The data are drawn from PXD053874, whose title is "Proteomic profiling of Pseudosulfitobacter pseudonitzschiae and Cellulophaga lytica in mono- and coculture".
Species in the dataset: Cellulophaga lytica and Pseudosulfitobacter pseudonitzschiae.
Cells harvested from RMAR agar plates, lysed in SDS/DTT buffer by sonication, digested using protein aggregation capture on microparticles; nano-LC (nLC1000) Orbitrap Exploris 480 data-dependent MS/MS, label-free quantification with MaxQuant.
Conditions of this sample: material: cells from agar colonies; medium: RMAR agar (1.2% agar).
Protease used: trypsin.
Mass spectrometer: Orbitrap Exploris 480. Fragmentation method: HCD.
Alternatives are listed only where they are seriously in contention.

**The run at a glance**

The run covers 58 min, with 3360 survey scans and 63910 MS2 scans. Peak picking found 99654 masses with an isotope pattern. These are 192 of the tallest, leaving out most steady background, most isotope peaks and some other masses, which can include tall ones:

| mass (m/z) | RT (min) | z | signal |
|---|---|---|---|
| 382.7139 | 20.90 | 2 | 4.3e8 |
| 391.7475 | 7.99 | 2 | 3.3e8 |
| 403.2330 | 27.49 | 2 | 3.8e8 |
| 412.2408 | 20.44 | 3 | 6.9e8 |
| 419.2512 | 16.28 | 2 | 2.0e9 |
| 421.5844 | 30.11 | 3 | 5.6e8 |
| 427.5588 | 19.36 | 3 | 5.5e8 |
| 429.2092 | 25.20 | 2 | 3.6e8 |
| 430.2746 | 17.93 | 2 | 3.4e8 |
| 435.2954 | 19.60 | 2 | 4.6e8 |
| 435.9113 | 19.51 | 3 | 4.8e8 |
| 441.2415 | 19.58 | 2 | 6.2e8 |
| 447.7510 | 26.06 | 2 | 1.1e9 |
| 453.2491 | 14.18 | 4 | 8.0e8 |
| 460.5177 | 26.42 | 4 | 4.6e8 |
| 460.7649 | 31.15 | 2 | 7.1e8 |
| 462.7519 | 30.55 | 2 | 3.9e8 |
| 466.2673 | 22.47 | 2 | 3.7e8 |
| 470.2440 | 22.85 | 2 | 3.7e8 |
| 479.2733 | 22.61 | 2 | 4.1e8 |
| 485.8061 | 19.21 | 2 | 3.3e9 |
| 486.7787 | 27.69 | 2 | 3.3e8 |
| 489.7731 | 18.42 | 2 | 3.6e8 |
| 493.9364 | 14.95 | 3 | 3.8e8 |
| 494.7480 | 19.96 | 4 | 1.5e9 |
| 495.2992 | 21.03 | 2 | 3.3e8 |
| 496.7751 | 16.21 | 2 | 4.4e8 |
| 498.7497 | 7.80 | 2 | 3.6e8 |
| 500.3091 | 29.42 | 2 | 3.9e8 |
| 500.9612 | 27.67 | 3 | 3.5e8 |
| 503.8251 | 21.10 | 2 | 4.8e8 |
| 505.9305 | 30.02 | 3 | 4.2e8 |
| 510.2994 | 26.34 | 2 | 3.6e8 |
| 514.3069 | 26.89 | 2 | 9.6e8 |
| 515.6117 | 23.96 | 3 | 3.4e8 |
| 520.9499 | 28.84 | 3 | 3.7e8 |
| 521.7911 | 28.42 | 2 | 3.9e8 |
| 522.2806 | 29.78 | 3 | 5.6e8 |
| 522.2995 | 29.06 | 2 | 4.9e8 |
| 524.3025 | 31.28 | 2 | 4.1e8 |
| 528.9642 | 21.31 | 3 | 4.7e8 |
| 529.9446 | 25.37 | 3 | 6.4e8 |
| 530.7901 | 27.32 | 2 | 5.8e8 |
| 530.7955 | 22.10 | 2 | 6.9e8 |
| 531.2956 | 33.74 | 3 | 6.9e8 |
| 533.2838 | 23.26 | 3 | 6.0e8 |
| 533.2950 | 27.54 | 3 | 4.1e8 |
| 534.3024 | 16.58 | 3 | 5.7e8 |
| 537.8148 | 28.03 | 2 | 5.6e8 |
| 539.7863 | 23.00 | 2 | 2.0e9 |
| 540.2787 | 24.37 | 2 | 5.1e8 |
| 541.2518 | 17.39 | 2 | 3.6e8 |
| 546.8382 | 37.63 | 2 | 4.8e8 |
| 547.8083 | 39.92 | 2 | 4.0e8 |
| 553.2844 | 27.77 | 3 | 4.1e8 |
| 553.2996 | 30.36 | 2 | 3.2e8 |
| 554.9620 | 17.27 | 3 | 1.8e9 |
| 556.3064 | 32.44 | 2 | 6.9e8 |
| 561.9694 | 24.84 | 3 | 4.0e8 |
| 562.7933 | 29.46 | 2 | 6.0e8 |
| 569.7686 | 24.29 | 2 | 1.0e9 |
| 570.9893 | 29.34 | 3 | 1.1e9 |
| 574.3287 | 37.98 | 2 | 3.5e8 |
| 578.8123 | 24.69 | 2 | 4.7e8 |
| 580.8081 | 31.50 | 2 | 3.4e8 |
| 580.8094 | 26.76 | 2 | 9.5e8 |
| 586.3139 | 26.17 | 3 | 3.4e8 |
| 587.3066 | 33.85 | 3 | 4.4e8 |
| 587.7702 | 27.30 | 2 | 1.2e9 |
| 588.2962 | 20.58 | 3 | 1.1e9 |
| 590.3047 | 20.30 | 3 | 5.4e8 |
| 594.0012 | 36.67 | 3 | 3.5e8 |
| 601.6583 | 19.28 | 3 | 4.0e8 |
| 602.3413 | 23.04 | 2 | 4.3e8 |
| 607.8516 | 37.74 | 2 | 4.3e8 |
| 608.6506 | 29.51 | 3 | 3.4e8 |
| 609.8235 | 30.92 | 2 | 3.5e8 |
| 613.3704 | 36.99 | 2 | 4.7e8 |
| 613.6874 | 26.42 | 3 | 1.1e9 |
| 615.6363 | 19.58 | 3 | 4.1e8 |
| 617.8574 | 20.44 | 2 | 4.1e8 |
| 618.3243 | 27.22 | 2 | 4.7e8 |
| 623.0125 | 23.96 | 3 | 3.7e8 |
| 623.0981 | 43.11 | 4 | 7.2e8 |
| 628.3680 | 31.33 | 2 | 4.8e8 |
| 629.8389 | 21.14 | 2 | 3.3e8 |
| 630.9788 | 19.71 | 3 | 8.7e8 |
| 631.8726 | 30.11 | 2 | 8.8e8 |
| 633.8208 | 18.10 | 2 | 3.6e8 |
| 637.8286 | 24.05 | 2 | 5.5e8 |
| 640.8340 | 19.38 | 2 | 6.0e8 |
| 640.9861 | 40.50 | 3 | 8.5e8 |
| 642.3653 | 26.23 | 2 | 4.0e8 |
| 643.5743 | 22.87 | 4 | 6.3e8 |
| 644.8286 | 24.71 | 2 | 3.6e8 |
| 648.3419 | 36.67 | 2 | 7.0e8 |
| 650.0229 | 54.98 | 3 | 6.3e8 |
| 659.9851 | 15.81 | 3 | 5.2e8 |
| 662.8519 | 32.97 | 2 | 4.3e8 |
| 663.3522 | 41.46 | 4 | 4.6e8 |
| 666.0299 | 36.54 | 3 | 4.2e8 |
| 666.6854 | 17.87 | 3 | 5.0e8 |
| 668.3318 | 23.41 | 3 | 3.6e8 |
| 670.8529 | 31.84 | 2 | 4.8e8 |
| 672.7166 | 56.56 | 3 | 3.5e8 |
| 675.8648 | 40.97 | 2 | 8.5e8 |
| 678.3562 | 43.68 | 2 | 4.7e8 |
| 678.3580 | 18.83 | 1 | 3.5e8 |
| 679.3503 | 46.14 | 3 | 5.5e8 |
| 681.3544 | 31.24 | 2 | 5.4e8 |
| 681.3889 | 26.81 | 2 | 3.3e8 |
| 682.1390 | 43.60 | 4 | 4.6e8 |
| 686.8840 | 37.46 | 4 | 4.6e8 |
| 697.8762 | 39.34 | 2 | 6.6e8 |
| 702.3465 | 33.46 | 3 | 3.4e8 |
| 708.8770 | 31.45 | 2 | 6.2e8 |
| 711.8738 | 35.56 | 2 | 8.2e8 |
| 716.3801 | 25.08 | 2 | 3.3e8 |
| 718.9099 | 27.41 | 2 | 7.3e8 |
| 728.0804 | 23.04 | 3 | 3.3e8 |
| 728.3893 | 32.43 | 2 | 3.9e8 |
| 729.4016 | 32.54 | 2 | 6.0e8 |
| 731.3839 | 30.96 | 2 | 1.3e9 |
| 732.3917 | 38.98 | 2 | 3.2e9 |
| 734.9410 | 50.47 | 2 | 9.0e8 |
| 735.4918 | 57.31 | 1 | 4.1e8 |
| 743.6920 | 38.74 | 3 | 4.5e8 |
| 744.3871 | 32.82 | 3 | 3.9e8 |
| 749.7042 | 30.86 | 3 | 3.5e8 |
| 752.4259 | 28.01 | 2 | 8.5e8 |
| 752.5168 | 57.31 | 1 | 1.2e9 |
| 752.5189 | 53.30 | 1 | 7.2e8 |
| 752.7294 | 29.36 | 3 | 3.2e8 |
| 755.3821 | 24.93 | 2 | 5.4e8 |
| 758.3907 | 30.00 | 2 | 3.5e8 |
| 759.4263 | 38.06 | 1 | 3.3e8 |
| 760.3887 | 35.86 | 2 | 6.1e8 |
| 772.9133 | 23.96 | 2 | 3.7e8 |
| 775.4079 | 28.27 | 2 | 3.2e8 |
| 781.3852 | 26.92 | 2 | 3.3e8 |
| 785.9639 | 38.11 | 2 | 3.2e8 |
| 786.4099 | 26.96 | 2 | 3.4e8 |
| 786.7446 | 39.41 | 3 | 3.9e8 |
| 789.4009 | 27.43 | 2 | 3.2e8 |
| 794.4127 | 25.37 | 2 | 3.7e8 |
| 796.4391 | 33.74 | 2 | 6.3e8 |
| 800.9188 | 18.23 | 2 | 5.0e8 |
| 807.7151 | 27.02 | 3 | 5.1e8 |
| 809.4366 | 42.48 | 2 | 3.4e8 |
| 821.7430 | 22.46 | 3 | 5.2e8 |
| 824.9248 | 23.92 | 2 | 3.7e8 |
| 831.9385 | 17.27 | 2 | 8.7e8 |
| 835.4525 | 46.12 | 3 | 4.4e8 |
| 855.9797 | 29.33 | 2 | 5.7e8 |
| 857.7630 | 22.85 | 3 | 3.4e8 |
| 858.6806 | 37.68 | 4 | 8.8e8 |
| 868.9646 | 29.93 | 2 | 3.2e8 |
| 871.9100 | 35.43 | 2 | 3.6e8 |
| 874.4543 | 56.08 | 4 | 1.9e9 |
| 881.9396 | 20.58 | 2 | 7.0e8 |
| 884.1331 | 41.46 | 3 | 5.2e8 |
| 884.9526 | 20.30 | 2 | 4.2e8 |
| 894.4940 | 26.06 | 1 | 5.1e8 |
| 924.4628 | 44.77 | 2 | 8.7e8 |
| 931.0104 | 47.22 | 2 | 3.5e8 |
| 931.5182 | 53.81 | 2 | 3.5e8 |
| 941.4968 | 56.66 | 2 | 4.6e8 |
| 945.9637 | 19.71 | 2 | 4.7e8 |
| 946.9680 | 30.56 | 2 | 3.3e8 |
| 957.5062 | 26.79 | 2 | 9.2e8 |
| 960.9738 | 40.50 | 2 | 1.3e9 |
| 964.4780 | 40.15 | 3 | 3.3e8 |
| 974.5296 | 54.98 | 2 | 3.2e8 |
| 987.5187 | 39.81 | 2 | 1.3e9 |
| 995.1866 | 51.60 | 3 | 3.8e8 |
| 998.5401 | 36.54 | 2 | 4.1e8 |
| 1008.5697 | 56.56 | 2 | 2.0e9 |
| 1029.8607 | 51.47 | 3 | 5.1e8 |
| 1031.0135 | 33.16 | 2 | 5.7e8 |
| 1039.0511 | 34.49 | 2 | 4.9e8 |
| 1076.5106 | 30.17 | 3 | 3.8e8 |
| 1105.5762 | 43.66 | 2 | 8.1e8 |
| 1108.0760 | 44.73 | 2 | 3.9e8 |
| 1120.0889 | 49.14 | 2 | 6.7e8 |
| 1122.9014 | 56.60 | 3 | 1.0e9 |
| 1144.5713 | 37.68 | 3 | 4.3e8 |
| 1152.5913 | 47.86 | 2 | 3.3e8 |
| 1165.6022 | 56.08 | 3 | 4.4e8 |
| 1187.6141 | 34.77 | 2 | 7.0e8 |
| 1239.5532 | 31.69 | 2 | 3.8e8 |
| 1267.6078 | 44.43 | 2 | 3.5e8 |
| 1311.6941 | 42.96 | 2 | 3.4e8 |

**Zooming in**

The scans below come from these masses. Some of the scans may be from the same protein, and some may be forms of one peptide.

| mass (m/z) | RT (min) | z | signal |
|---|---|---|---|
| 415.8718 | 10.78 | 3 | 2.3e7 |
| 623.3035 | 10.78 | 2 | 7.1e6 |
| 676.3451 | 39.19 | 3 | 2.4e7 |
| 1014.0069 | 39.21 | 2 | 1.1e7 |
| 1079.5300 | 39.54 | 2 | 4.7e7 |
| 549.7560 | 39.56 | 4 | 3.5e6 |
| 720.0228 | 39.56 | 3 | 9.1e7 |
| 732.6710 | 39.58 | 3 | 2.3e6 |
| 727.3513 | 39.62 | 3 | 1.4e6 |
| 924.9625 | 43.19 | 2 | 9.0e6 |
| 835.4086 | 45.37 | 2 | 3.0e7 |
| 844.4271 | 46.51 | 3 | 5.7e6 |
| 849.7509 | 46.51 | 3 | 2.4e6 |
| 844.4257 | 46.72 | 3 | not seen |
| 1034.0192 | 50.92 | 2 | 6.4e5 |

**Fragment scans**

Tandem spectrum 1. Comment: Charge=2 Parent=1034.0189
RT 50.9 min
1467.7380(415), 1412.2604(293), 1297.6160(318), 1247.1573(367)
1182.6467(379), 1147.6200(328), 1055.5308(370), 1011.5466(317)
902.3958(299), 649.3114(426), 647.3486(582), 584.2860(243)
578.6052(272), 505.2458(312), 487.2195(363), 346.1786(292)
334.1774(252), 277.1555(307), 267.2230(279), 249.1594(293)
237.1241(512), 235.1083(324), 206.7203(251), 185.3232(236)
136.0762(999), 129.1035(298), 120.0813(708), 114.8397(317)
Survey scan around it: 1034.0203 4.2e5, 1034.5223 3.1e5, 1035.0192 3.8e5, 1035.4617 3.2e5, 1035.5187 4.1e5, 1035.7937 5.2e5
Proposed sequence: GIGPQMEQTLNQIGIYSFA - probable
Marked peaks:
120.0813: immonium F
136.0762: immonium Y
237.1241: y2
334.1774: int. GIY
487.2195: y4
584.2860: b6
1055.5308: b10
1297.6160: b12
1467.7380: b14

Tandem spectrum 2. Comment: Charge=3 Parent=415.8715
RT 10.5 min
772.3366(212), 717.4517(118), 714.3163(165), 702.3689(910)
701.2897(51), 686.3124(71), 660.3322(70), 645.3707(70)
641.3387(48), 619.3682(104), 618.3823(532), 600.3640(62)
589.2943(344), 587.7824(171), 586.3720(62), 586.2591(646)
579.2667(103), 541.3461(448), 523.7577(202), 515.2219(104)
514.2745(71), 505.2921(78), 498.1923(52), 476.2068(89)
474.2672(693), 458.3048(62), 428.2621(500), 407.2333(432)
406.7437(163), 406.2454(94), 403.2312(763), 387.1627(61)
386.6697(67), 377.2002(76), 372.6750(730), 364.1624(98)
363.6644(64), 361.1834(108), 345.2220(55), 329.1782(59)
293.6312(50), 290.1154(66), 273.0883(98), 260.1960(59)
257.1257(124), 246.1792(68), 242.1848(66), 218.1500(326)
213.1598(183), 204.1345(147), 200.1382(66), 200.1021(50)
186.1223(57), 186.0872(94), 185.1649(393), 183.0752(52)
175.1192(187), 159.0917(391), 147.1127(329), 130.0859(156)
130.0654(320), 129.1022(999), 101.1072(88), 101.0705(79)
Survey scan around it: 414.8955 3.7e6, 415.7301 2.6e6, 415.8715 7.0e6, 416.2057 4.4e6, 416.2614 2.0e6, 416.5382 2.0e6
Proposed sequence: AQRDDWAGQAK - secure
Marked peaks:
101.0705: immonium Q
101.1072: immonium K
129.1022: y1-18
130.0859: y1-17
147.1127: y1
159.0917: immonium W
183.0752: b2-17
200.1021: b2
200.1382: y2-18
218.1500: y2
257.1257: int. AGQ
293.6312: b5^2
329.1782: y3-17
386.6697: b6^2
387.1627: int. RDD
403.2312: y4
474.2672: y5
515.2219: int. QRDD
523.7577: y9^2
579.2667: y10-17^2
586.2591: b5
587.7824: y10^2
772.3366: b6

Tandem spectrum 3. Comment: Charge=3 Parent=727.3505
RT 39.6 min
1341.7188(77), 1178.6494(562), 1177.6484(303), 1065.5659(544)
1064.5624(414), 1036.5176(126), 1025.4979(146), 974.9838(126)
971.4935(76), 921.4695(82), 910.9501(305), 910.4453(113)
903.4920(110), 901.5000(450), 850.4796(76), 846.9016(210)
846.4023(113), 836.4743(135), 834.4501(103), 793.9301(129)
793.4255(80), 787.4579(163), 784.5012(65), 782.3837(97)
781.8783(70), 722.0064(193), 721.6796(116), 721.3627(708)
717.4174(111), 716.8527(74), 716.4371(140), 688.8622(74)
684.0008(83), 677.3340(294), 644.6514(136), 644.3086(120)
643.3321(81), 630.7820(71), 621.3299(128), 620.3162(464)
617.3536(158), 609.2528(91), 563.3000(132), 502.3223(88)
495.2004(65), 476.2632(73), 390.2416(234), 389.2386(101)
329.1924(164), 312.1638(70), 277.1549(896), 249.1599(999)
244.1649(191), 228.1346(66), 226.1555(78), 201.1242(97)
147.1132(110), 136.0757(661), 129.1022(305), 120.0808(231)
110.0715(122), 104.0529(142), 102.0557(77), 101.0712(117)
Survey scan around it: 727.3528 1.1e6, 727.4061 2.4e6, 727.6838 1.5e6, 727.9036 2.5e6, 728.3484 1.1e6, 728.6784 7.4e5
Proposed sequence: MTQKEYDLLDSITGSFPGR with a sodium ion in place of a proton (+21.982 Da); the site is not settled - probable
Marked peaks:
101.0712: immonium Q
102.0557: immonium E
104.0529: immonium M
120.0808: immonium F
136.0757: immonium Y
312.1638: y3-17
329.1924: y3
476.2632: y4
563.3000: y5
620.3162: y6
721.3627: y7
721.6796: prec-17^3
781.8783: y14^2
782.3837: y14^2 isotope
834.4501: y8
846.4023: y15^2
846.9016: y15^2 isotope
910.4453: y16^2
921.4695: y9
1036.5176: y10

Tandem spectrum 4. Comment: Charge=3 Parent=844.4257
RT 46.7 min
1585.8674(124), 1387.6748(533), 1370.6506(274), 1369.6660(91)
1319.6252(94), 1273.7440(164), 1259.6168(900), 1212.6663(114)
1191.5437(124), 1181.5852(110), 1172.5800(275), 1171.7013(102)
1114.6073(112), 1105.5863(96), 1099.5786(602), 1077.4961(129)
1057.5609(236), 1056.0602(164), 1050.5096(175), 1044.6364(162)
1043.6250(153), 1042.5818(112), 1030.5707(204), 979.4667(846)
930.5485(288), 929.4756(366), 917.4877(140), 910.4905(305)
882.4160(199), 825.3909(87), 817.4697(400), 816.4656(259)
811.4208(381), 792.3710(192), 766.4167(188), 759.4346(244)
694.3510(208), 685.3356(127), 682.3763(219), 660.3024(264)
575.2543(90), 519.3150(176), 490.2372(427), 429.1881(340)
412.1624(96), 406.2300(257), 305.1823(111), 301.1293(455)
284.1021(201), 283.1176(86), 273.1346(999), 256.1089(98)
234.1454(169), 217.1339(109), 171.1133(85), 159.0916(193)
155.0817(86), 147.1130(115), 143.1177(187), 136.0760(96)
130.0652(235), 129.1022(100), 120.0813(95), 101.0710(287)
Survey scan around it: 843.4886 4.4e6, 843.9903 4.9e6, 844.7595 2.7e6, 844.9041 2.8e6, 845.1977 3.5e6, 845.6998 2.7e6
Proposed sequence: GIGPQMEQTLNQIGIYSFAQVSK and a sodium ion in place of a proton (+21.982 Da), position not fixed by the fragments - uncertain
Marked peaks:
101.0710: immonium Q
120.0813: immonium F
129.1022: y1-18
136.0760: immonium Y
143.1177: a2
147.1130: y1
171.1133: b2
234.1454: y2
766.4167: y7
929.4756: y8
1077.4961: b10
1099.5786: y10
1172.5800: y21-17^2
1191.5437: b11
1212.6663: y11

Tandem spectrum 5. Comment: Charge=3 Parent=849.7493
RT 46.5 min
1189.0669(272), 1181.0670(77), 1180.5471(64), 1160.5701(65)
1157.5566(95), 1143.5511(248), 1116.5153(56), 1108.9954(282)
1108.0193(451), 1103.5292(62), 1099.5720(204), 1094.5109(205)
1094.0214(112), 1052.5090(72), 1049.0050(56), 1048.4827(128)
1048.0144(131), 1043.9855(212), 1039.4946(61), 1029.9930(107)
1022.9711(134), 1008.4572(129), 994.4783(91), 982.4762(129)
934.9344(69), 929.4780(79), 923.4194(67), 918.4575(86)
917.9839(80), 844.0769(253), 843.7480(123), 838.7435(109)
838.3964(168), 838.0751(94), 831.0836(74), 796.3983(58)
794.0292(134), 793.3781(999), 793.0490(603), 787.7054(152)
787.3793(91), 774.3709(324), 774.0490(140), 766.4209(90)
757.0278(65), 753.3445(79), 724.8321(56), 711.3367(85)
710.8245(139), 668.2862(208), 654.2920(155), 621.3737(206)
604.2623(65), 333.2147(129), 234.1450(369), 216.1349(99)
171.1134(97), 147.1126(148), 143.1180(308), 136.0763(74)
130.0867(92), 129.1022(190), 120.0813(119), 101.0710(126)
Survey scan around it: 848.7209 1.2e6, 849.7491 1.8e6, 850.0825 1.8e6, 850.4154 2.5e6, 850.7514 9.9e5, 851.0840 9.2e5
Proposed sequence: GIGPQMEQTLNQIGIYSFAQVSK + a calcium ion in place of two protons (+37.947 Da) (site open) - uncertain
Marked peaks:
101.0710: immonium Q
120.0813: immonium F
129.1022: y1-18
130.0867: y1-17
136.0763: immonium Y
143.1180: a2
147.1126: y1
171.1134: b2
216.1349: y2-18
234.1450: y2
333.2147: y3
766.4209: y7
793.0490: y21^3
793.3781: y21^3 isotope
843.7480: prec-18^3
844.0769: prec-17^3
929.4780: y8
982.4762: y17^2
1039.4946: y18-17^2
1048.0144: y18^2
1099.5720: y10
1103.5292: y19-17^2
1160.5701: y20^2
1180.5471: y21-17^2
1189.0669: y21^2

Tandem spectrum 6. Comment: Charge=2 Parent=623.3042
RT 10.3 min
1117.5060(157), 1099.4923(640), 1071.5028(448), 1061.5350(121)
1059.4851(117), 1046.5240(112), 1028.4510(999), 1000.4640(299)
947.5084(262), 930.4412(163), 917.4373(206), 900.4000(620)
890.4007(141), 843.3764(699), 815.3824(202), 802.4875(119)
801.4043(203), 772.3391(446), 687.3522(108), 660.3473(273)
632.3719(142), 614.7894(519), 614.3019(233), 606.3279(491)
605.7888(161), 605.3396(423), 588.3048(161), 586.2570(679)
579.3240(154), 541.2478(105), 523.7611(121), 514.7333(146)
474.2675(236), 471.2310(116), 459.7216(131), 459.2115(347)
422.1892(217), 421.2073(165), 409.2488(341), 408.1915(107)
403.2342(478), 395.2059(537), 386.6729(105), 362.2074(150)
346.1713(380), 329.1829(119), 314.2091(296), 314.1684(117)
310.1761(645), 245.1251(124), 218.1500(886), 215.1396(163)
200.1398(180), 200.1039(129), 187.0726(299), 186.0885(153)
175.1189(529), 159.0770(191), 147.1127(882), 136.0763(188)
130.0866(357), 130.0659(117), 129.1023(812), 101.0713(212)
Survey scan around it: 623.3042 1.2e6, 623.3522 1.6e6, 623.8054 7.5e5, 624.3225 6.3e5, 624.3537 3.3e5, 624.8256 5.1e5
The same neutral mass as scan 2, at another charge and at about the same time. Recurring here: that scan's b5, b6, b6^2, y1, y2, y4, y5 and y9^2.
Proposed sequence: AQRDDWAGQAK - secure
Marked peaks:
101.0713: immonium Q
129.1023: y1-18
130.0866: y1-17
147.1127: y1
186.0885: int. GQ
200.1039: b2
200.1398: y2-18
218.1500: y2
329.1829: y3-17
386.6729: b6^2
403.2342: y4
422.1892: b7^2
471.2310: b4
474.2675: y5
514.7333: b9^2
523.7611: y9^2
541.2478: b10-18^2
586.2570: b5
614.3019: prec-18^2
614.7894: prec-17^2
660.3473: y6
772.3391: b6
815.3824: a7
843.3764: b7
890.4007: y8
900.4000: b8
1000.4640: a9
1028.4510: b9
1071.5028: a10
1099.4923: b10

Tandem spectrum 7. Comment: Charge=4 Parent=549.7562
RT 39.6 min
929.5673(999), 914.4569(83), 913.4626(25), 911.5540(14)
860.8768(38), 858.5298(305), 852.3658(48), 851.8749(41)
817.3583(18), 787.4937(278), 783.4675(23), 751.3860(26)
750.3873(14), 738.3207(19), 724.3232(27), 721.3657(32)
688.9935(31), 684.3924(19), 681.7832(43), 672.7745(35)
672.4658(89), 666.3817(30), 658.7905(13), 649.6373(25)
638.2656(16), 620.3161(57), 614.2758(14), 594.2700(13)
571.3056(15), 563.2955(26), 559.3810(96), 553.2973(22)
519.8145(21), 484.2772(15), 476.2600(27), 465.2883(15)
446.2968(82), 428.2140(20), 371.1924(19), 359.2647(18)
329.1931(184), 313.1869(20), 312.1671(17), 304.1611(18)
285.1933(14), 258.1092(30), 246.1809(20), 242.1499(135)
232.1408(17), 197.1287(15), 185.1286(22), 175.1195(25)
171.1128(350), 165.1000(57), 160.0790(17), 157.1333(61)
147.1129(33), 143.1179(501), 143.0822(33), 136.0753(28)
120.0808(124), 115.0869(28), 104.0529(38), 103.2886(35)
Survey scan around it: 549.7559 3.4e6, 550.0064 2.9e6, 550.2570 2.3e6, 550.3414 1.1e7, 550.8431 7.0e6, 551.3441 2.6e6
Against scan 3, this peptide measures about 15.97 Da heavier. Recurring here: that scan's y3, y4, y5, y6 and y7.
Proposed sequence: MTQKEYDLLDSITGSFPGR with a calcium ion in place of two protons (+37.947 Da); the site is not settled - probable
Marked peaks:
104.0529: immonium M
120.0808: immonium F
136.0753: immonium Y
165.1000: y3^2
175.1195: y1
232.1408: y2
312.1671: y3-17
329.1931: y3
476.2600: y4
563.2955: y5
594.2700: y11^2
620.3161: y6
638.2656: b10^2
672.7745: b11-18^2
681.7832: b11^2
688.9935: y18^3
721.3657: y7
738.3207: b12^2
817.3583: b14^2
851.8749: b15-18^2
852.3658: b15-17^2
860.8768: b15^2

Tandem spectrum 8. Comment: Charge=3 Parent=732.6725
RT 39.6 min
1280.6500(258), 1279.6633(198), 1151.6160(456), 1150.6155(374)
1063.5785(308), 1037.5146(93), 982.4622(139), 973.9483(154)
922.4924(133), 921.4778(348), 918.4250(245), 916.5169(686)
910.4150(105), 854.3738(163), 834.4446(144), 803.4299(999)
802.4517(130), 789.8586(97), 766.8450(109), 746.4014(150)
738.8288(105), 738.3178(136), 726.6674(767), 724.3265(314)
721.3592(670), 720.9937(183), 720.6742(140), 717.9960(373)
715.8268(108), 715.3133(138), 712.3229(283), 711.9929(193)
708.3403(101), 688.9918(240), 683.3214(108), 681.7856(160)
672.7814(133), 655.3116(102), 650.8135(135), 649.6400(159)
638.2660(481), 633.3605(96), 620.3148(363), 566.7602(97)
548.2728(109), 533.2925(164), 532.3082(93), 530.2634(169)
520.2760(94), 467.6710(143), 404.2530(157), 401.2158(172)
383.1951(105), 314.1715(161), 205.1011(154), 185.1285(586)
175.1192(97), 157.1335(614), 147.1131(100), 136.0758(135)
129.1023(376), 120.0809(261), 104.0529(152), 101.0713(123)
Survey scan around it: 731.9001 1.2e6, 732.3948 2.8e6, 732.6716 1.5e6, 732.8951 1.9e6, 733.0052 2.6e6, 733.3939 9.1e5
The same neutral mass as scan 7, at another charge and at about the same time. A modification may sit on another residue here, which would move the fragments between the two sites. Shared peaks include that scan's b10^2, b11^2, b12^2, y1, y6, y7 and y18^3.
Proposed sequence: MTQKEYDLLDSITGSFPGR and a calcium ion in place of two protons (+37.947 Da), position not fixed by the fragments - probable
Marked peaks:
101.0713: immonium Q
104.0529: immonium M
120.0809: immonium F
136.0758: immonium Y
175.1192: y1
205.1011: a2
467.6710: b7^2
620.3148: y6
638.2660: b10^2
655.3116: y17^3
672.7814: b11-18^2
681.7856: b11^2
688.9918: y18^3
708.3403: y13^2
721.3592: y7
726.6674: prec-18^3
738.3178: b12^2
789.8586: y14^2
834.4446: y8
854.3738: y15^2
918.4250: y16^2
921.4778: y9
973.9483: b17-18^2
982.4622: y17^2

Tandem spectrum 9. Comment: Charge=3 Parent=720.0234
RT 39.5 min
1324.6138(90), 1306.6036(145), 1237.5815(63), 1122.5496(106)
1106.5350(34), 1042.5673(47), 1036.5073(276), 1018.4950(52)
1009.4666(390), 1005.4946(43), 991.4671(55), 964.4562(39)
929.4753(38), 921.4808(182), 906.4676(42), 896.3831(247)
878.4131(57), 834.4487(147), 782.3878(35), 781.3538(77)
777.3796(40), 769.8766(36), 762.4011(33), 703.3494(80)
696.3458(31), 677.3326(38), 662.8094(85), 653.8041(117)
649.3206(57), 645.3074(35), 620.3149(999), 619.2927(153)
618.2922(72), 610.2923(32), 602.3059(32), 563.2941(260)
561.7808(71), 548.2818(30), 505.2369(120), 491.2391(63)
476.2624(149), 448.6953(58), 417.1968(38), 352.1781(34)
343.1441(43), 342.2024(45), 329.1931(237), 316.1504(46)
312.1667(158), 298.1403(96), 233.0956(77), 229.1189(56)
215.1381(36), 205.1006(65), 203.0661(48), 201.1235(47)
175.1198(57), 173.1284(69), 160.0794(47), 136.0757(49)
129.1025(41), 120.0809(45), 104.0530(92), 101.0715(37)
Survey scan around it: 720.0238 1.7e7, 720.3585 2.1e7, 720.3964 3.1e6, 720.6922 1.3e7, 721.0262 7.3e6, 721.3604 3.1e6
Compared with scan 3, the neutral mass is about 21.98 Da lighter. Recurring here: that scan's y3, y4, y5, y6, y8, y9 and y10.
Proposed sequence: MTQKEYDLLDSITGSFPGR - secure
Marked peaks:
101.0715: immonium Q
104.0530: immonium M
120.0809: immonium F
136.0757: immonium Y
173.1284: int. SI-28
175.1198: y1
201.1235: int. SI
203.0661: int. DS
205.1006: a2
215.1381: int. IT
229.1189: int. DL
233.0956: b2
298.1403: int. LDS-18
312.1667: y3-17
316.1504: int. LDS
329.1931: y3
342.2024: int. DLL
343.1441: b3-18
352.1781: y7-18^2
417.1968: int. DSIT
448.6953: b7^2
476.2624: y4
505.2369: b8^2
561.7808: b9^2
563.2941: y5
602.3059: y6-18
610.2923: b10-18^2
618.2922: b5
619.2927: b10^2
620.3149: y6
653.8041: b11-18^2
662.8094: b11^2
703.3494: y7-18
769.8766: b13^2
781.3538: b6
834.4487: y8
896.3831: b7
921.4808: y9
1005.4946: y18-17^2
1009.4666: b8
1018.4950: y10-18
1036.5073: y10
1122.5496: b9
1237.5815: b10
1306.6036: b11-18
1324.6138: b11

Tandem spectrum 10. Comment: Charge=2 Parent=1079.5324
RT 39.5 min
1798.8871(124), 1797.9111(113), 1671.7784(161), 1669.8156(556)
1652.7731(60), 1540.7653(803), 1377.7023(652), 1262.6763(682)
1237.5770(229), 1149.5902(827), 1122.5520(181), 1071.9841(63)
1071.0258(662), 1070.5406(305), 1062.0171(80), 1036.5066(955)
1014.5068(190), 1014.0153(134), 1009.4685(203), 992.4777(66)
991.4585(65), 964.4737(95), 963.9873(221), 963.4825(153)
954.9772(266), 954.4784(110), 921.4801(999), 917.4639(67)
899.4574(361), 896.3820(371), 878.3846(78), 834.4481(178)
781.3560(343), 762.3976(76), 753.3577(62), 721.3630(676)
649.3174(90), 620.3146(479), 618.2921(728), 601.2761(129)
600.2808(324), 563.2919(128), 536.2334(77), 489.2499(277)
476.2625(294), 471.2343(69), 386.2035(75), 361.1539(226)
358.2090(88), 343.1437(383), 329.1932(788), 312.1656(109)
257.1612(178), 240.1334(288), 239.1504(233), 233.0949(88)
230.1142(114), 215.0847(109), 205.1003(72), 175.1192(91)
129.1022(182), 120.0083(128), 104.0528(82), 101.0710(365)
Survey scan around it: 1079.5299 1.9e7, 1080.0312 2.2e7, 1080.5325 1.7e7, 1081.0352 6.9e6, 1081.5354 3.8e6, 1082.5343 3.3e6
Same neutral mass as scan 9, at another charge and at about the same time. The peaks in common include scan 9's y1, y3, y4, y5, y6, y8, y9 and y10.
Proposed sequence: MTQKEYDLLDSITGSFPGR - secure
Marked peaks:
101.0710: immonium Q
104.0528: immonium M
175.1192: y1
205.1003: a2
215.0847: b2-18
230.1142: int. TQ
233.0949: b2
257.1612: int. QK
312.1656: y3-17
329.1932: y3
343.1437: b3-18
358.2090: int. TQK
361.1539: b3
386.2035: int. QKE
471.2343: b4-18
476.2625: y4
489.2499: b4
536.2334: int. KEYD
563.2919: y5
600.2808: b5-18
618.2921: b5
620.3146: y6
721.3630: y7
753.3577: a6
781.3560: b6
834.4481: y8
896.3820: b7
899.4574: y16^2
921.4801: y9
954.4784: y17-18^2
954.9772: y17-17^2
963.4825: y17^2
963.9873: y17^2 isotope
991.4585: b8-18
992.4777: b18^2
1009.4685: b8
1014.0153: y18^2
1036.5066: y10
1071.0258: prec-17^2
1122.5520: b9
1149.5902: y11
1237.5770: b10
1262.6763: y12
1377.7023: y13
1540.7653: y14
1652.7731: y15-17
1669.8156: y15
1797.9111: y16

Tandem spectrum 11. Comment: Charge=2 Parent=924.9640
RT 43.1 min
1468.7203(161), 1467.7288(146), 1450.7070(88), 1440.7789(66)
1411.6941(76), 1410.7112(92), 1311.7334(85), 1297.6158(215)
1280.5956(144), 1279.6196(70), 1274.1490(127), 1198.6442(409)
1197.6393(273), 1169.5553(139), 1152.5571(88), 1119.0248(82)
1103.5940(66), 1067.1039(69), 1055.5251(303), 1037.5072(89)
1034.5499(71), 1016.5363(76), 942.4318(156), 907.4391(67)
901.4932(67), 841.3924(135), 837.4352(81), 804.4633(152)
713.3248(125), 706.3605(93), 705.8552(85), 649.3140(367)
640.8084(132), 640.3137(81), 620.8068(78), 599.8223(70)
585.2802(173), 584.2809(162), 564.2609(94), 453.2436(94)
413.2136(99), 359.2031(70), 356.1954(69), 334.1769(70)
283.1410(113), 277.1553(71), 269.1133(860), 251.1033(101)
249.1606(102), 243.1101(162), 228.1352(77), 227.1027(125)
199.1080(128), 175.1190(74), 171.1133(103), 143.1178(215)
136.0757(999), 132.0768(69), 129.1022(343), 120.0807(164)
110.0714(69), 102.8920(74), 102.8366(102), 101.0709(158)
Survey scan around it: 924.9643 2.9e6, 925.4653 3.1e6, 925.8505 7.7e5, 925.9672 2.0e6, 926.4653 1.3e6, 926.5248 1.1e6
Against scan 1, the neutral mass is about 218.11 Da lighter. Recurring here: that scan's b6, b10, b12 and b14. Moved by the same mass: that scan's y4 to 269.1133 (y2 here).
Proposed sequence: GIGPQMEQTLNQIGIYS - secure
Marked peaks:
101.0709: immonium Q
136.0757: immonium Y
143.1178: a2
171.1133: b2
228.1352: b3
243.1101: int. NQ
249.1606: int. IY-28
251.1033: y2-18
269.1133: y2
277.1553: int. IY
283.1410: int. GPQ
334.1769: int. GIY
356.1954: int. LNQ
413.2136: int. NQIG
453.2436: b5
584.2809: b6
713.3248: b7
841.3924: b8
942.4318: b9
1037.5072: b10-18
1055.5251: b10
1152.5571: b11-17
1169.5553: b11
1279.6196: b12-18
1280.5956: b12-17
1297.6158: b12
1410.7112: b13
1450.7070: b14-17
1467.7288: b14
1468.7203: b14 isotope

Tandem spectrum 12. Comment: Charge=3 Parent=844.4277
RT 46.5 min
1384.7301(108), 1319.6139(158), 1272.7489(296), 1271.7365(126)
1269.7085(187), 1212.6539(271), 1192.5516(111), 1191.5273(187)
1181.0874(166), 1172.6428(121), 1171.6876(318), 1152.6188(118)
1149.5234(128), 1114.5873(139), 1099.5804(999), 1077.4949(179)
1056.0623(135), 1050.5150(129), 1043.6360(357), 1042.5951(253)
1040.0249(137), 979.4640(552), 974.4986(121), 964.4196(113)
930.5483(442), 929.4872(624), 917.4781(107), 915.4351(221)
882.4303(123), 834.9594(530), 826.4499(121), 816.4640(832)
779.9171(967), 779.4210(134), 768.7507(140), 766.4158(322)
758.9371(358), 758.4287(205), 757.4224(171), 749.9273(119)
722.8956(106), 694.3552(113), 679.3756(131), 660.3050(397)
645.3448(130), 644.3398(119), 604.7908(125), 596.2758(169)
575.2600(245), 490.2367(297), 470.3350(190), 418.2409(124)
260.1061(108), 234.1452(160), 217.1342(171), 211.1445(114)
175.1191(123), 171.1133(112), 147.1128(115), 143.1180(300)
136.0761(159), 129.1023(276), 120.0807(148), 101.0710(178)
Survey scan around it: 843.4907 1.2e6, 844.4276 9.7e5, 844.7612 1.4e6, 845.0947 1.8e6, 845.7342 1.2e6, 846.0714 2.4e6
Proposed sequence: GIGPQMEQTLNQIGIYSFAQVSK with a sodium ion in place of a proton (+21.982 Da); the site is not settled - probable
Marked peaks:
101.0710: immonium Q
120.0807: immonium F
129.1023: y1-18
136.0761: immonium Y
143.1180: a2
147.1128: y1
171.1133: b2
234.1452: y2
679.3756: y6
766.4158: y7
826.4499: y15-17^2
834.9594: y15^2
929.4872: y8
964.4196: b9
974.4986: y17^2
1040.0249: y18^2
1077.4949: b10
1099.5804: y10
1181.0874: y21^2
1191.5273: b11
1212.6539: y11
1319.6139: b12

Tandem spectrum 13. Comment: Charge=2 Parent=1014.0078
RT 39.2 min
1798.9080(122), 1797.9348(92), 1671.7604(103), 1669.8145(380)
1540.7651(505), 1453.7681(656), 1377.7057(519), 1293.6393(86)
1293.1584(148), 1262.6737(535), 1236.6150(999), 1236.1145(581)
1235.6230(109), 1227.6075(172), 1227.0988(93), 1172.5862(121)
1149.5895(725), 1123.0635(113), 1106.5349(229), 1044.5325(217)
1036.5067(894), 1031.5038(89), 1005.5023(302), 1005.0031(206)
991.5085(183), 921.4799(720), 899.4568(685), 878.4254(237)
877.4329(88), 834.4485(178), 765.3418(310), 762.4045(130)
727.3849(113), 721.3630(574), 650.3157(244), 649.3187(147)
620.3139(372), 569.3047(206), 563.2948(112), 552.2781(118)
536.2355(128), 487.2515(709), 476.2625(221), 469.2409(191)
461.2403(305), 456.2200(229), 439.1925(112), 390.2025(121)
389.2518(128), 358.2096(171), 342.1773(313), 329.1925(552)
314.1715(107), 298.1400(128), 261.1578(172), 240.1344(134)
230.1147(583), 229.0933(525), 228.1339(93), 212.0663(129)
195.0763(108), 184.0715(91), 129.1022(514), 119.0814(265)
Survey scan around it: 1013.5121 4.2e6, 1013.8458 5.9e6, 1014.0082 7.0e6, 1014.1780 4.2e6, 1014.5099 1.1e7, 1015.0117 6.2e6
Against scan 9, this peptide measures about 131.05 Da lighter. Recurring here: that scan's y3, y4, y5, y6, y8, y9 and y10. Shifted by that mass: that scan's b5 to 487.2515 (b4 here), b6 to 650.3157 (b5 here), b7 to 765.3418 (b6 here), b8 to 878.4254 (b7 here), b9 to 991.5085 (b8 here).
Proposed sequence: TQKEYDLLDSITGSFPGR - secure
Marked peaks:
230.1147: b2
329.1925: y3
358.2096: b3
461.2403: y9^2
469.2409: b4-18
476.2625: y4
487.2515: b4
536.2355: int. KEYD
563.2948: y5
620.3139: y6
650.3157: b5
721.3630: y7
765.3418: b6
834.4485: y8
878.4254: b7
899.4568: y16^2
921.4799: y9
991.5085: b8
1005.0031: prec-18^2
1005.5023: prec-17^2
1036.5067: y10
1106.5349: b9
1149.5895: y11
1262.6737: y12
1377.7057: y13
1540.7651: y14
1669.8145: y15

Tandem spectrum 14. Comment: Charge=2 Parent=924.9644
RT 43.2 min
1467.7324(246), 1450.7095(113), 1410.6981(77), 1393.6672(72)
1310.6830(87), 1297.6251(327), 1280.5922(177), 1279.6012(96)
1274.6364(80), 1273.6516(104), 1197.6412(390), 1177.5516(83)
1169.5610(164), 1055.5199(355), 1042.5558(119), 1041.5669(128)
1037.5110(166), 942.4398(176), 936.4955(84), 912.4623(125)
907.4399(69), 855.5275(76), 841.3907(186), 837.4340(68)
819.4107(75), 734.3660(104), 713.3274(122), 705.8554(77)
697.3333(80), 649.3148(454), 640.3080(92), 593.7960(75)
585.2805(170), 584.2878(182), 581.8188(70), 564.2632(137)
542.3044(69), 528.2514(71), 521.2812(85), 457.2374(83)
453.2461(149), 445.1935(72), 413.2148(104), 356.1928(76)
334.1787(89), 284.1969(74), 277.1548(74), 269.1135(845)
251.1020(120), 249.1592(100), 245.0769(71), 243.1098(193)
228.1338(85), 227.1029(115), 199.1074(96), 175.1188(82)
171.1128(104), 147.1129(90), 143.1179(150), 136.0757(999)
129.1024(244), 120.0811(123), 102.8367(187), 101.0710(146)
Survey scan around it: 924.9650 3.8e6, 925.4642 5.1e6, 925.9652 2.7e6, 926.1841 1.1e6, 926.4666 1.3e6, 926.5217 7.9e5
The same precursor as scan 11 and at about the same time. Shared peaks include scan 11's b8, b9, b10, b11, b12, b13, b14 and y2.
Proposed sequence: GIGPQMEQTLNQIGIYS - secure
Marked peaks:
101.0710: immonium Q
136.0757: immonium Y
143.1179: a2
171.1128: b2
228.1338: b3
243.1098: int. NQ
249.1592: int. IY-28
251.1020: y2-18
269.1135: y2
277.1548: int. IY
284.1969: int. IGI
334.1787: int. GIY
356.1928: int. LNQ
413.2148: int. NQIG
453.2461: b5
457.2374: int. QTLN
584.2878: b6
713.3274: b7
841.3907: b8
942.4398: b9
1037.5110: b10-18
1055.5199: b10
1169.5610: b11
1279.6012: b12-18
1280.5922: b12-17
1297.6251: b12
1393.6672: b13-17
1410.6981: b13
1450.7095: b14-17
1467.7324: b14

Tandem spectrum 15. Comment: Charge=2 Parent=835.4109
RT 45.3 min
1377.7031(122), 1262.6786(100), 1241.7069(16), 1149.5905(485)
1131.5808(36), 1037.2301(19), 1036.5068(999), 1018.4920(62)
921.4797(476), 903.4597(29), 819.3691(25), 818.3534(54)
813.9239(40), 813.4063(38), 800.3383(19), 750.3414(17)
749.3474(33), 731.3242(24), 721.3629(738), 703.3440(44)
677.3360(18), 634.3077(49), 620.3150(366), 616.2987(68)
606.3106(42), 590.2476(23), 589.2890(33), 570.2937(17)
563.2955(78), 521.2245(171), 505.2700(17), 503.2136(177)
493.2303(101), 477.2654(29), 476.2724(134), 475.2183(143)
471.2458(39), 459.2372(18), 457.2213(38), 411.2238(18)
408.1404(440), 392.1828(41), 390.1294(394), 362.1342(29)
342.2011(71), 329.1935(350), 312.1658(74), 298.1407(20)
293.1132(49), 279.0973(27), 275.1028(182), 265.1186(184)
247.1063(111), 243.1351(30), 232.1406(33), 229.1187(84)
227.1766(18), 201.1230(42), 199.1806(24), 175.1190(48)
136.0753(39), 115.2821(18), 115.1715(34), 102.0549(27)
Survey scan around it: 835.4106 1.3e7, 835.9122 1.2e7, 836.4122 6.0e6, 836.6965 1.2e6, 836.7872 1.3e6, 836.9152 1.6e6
Compared with scan 13, the neutral mass is about 357.19 Da lighter. The peaks in common include scan 13's y5, y6, y7, y9, y10, y11, y12 and y13. Shifted by that mass: scan 13's b5 to 293.1132 (b2 here), b6 to 408.1404 (b3 here), b7 to 521.2245 (b4 here), b8 to 634.3077 (b5 here).
Proposed sequence: EYDLLDSITGSFPGR - secure
Marked peaks:
102.0549: a1
136.0753: immonium Y
175.1190: y1
199.1806: int. LL-28
201.1230: int. SI
227.1766: int. LL
229.1187: int. DL
232.1406: y2
265.1186: a2
275.1028: b2-18
279.0973: int. YD
293.1132: b2
312.1658: y3-17
329.1935: y3
342.2011: int. DLL
390.1294: b3-18
392.1828: int. YDL
408.1404: b3
459.2372: y4-17
493.2303: a4
503.2136: b4-18
505.2700: int. YDLL
521.2245: b4
563.2955: y5
606.3106: a5
616.2987: b5-18
620.3150: y6
634.3077: b5
721.3629: y7
731.3242: b6-18
818.3534: b7-18
921.4797: y9
1018.4920: y10-18
1036.5068: y10
1131.5808: y11-18
1149.5905: y11
1262.6786: y12
1377.7031: y13

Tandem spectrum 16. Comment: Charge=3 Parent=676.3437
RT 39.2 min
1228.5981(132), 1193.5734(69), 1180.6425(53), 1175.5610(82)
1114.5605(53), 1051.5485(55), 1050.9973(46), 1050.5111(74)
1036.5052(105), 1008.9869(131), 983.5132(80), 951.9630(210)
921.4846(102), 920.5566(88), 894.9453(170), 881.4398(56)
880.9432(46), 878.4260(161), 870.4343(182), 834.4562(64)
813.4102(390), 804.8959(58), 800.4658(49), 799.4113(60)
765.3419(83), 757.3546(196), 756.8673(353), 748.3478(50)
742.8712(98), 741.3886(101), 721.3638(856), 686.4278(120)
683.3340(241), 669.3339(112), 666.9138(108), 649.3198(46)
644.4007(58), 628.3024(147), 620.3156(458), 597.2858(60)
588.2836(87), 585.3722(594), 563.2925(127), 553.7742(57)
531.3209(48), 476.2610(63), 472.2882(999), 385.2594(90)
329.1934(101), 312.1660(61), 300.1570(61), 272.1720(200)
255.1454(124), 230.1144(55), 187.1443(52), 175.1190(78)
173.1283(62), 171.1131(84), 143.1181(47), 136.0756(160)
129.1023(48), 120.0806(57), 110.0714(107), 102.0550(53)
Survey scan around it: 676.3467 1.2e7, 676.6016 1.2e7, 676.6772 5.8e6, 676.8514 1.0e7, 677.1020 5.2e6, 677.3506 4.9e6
The same neutral mass as scan 13, at another charge and at about the same time. Recurring here: scan 13's y3, y4, y5, y6, y7, y8, y9 and y10.
Proposed sequence: TQKEYDLLDSITGSFPGR - secure
Marked peaks:
102.0550: immonium E
120.0806: immonium F
136.0756: immonium Y
175.1190: y1
230.1144: b2
312.1660: y3-17
329.1934: y3
476.2610: y4
553.7742: b9^2
563.2925: y5
588.2836: b10-18^2
597.2858: b10^2
620.3156: y6
721.3638: y7
765.3419: b6
834.4562: y8
878.4260: b7
921.4846: y9
1036.5052: y10
1175.5610: b10-18
1193.5734: b10

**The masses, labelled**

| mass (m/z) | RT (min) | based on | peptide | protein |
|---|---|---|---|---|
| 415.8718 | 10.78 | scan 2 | AQRDDWAGQAK | Polysulphide reductase NrfD (F0RCI4) |
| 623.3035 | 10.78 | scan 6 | AQRDDWAGQAK | Polysulphide reductase NrfD (F0RCI4) |
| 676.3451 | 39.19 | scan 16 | TQKEYDLLDSITGSFPGR | Polysulphide reductase NrfD (F0RCI4) |
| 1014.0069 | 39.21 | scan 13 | TQKEYDLLDSITGSFPGR | Polysulphide reductase NrfD (F0RCI4) |
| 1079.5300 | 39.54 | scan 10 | MTQKEYDLLDSITGSFPGR | Polysulphide reductase NrfD (F0RCI4) |
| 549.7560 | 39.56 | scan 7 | MTQKEYDLLDSITGSFPGR with a calcium ion in place of two protons (+37.947 Da) (unlocalised) | Polysulphide reductase NrfD (F0RCI4) |
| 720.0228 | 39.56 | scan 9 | MTQKEYDLLDSITGSFPGR | Polysulphide reductase NrfD (F0RCI4) |
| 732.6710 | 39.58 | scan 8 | MTQKEYDLLDSITGSFPGR and a calcium ion in place of two protons (+37.947 Da), position not fixed by the fragments | Polysulphide reductase NrfD (F0RCI4) |
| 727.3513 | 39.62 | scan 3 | MTQKEYDLLDSITGSFPGR, carrying a sodium ion in place of a proton (+21.982 Da) at an undetermined site | Polysulphide reductase NrfD (F0RCI4) |
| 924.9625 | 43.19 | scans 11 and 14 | GIGPQMEQTLNQIGIYS | Polysulphide reductase NrfD (F0RCI4) |
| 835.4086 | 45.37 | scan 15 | EYDLLDSITGSFPGR | Polysulphide reductase NrfD (F0RCI4) |
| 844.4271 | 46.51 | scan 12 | GIGPQMEQTLNQIGIYSFAQVSK + a sodium ion in place of a proton (+21.982 Da) (site open) | Polysulphide reductase NrfD (F0RCI4) |
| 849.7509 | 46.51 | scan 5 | GIGPQMEQTLNQIGIYSFAQVSK plus a calcium ion in place of two protons (+37.947 Da), site not determined (only a guess) | Polysulphide reductase NrfD (F0RCI4), if the peptide is right |
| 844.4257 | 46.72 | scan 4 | GIGPQMEQTLNQIGIYSFAQVSK + a sodium ion in place of a proton (+21.982 Da) (site open) (only a guess) | Polysulphide reductase NrfD (F0RCI4), if the peptide is right |
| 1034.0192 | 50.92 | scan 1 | GIGPQMEQTLNQIGIYSFA | Polysulphide reductase NrfD (F0RCI4) |

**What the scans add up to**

- Scans 1, 2, 3, 6, 7, 8, 9, 10, 11, 12, 13, 14, 15 and 16: 7 peptides of Polysulphide reductase NrfD (Celly_1858, F0RCI4). These scans cover residues 521-573 of its 579 residues. Scans 4 and 5 may belong here too.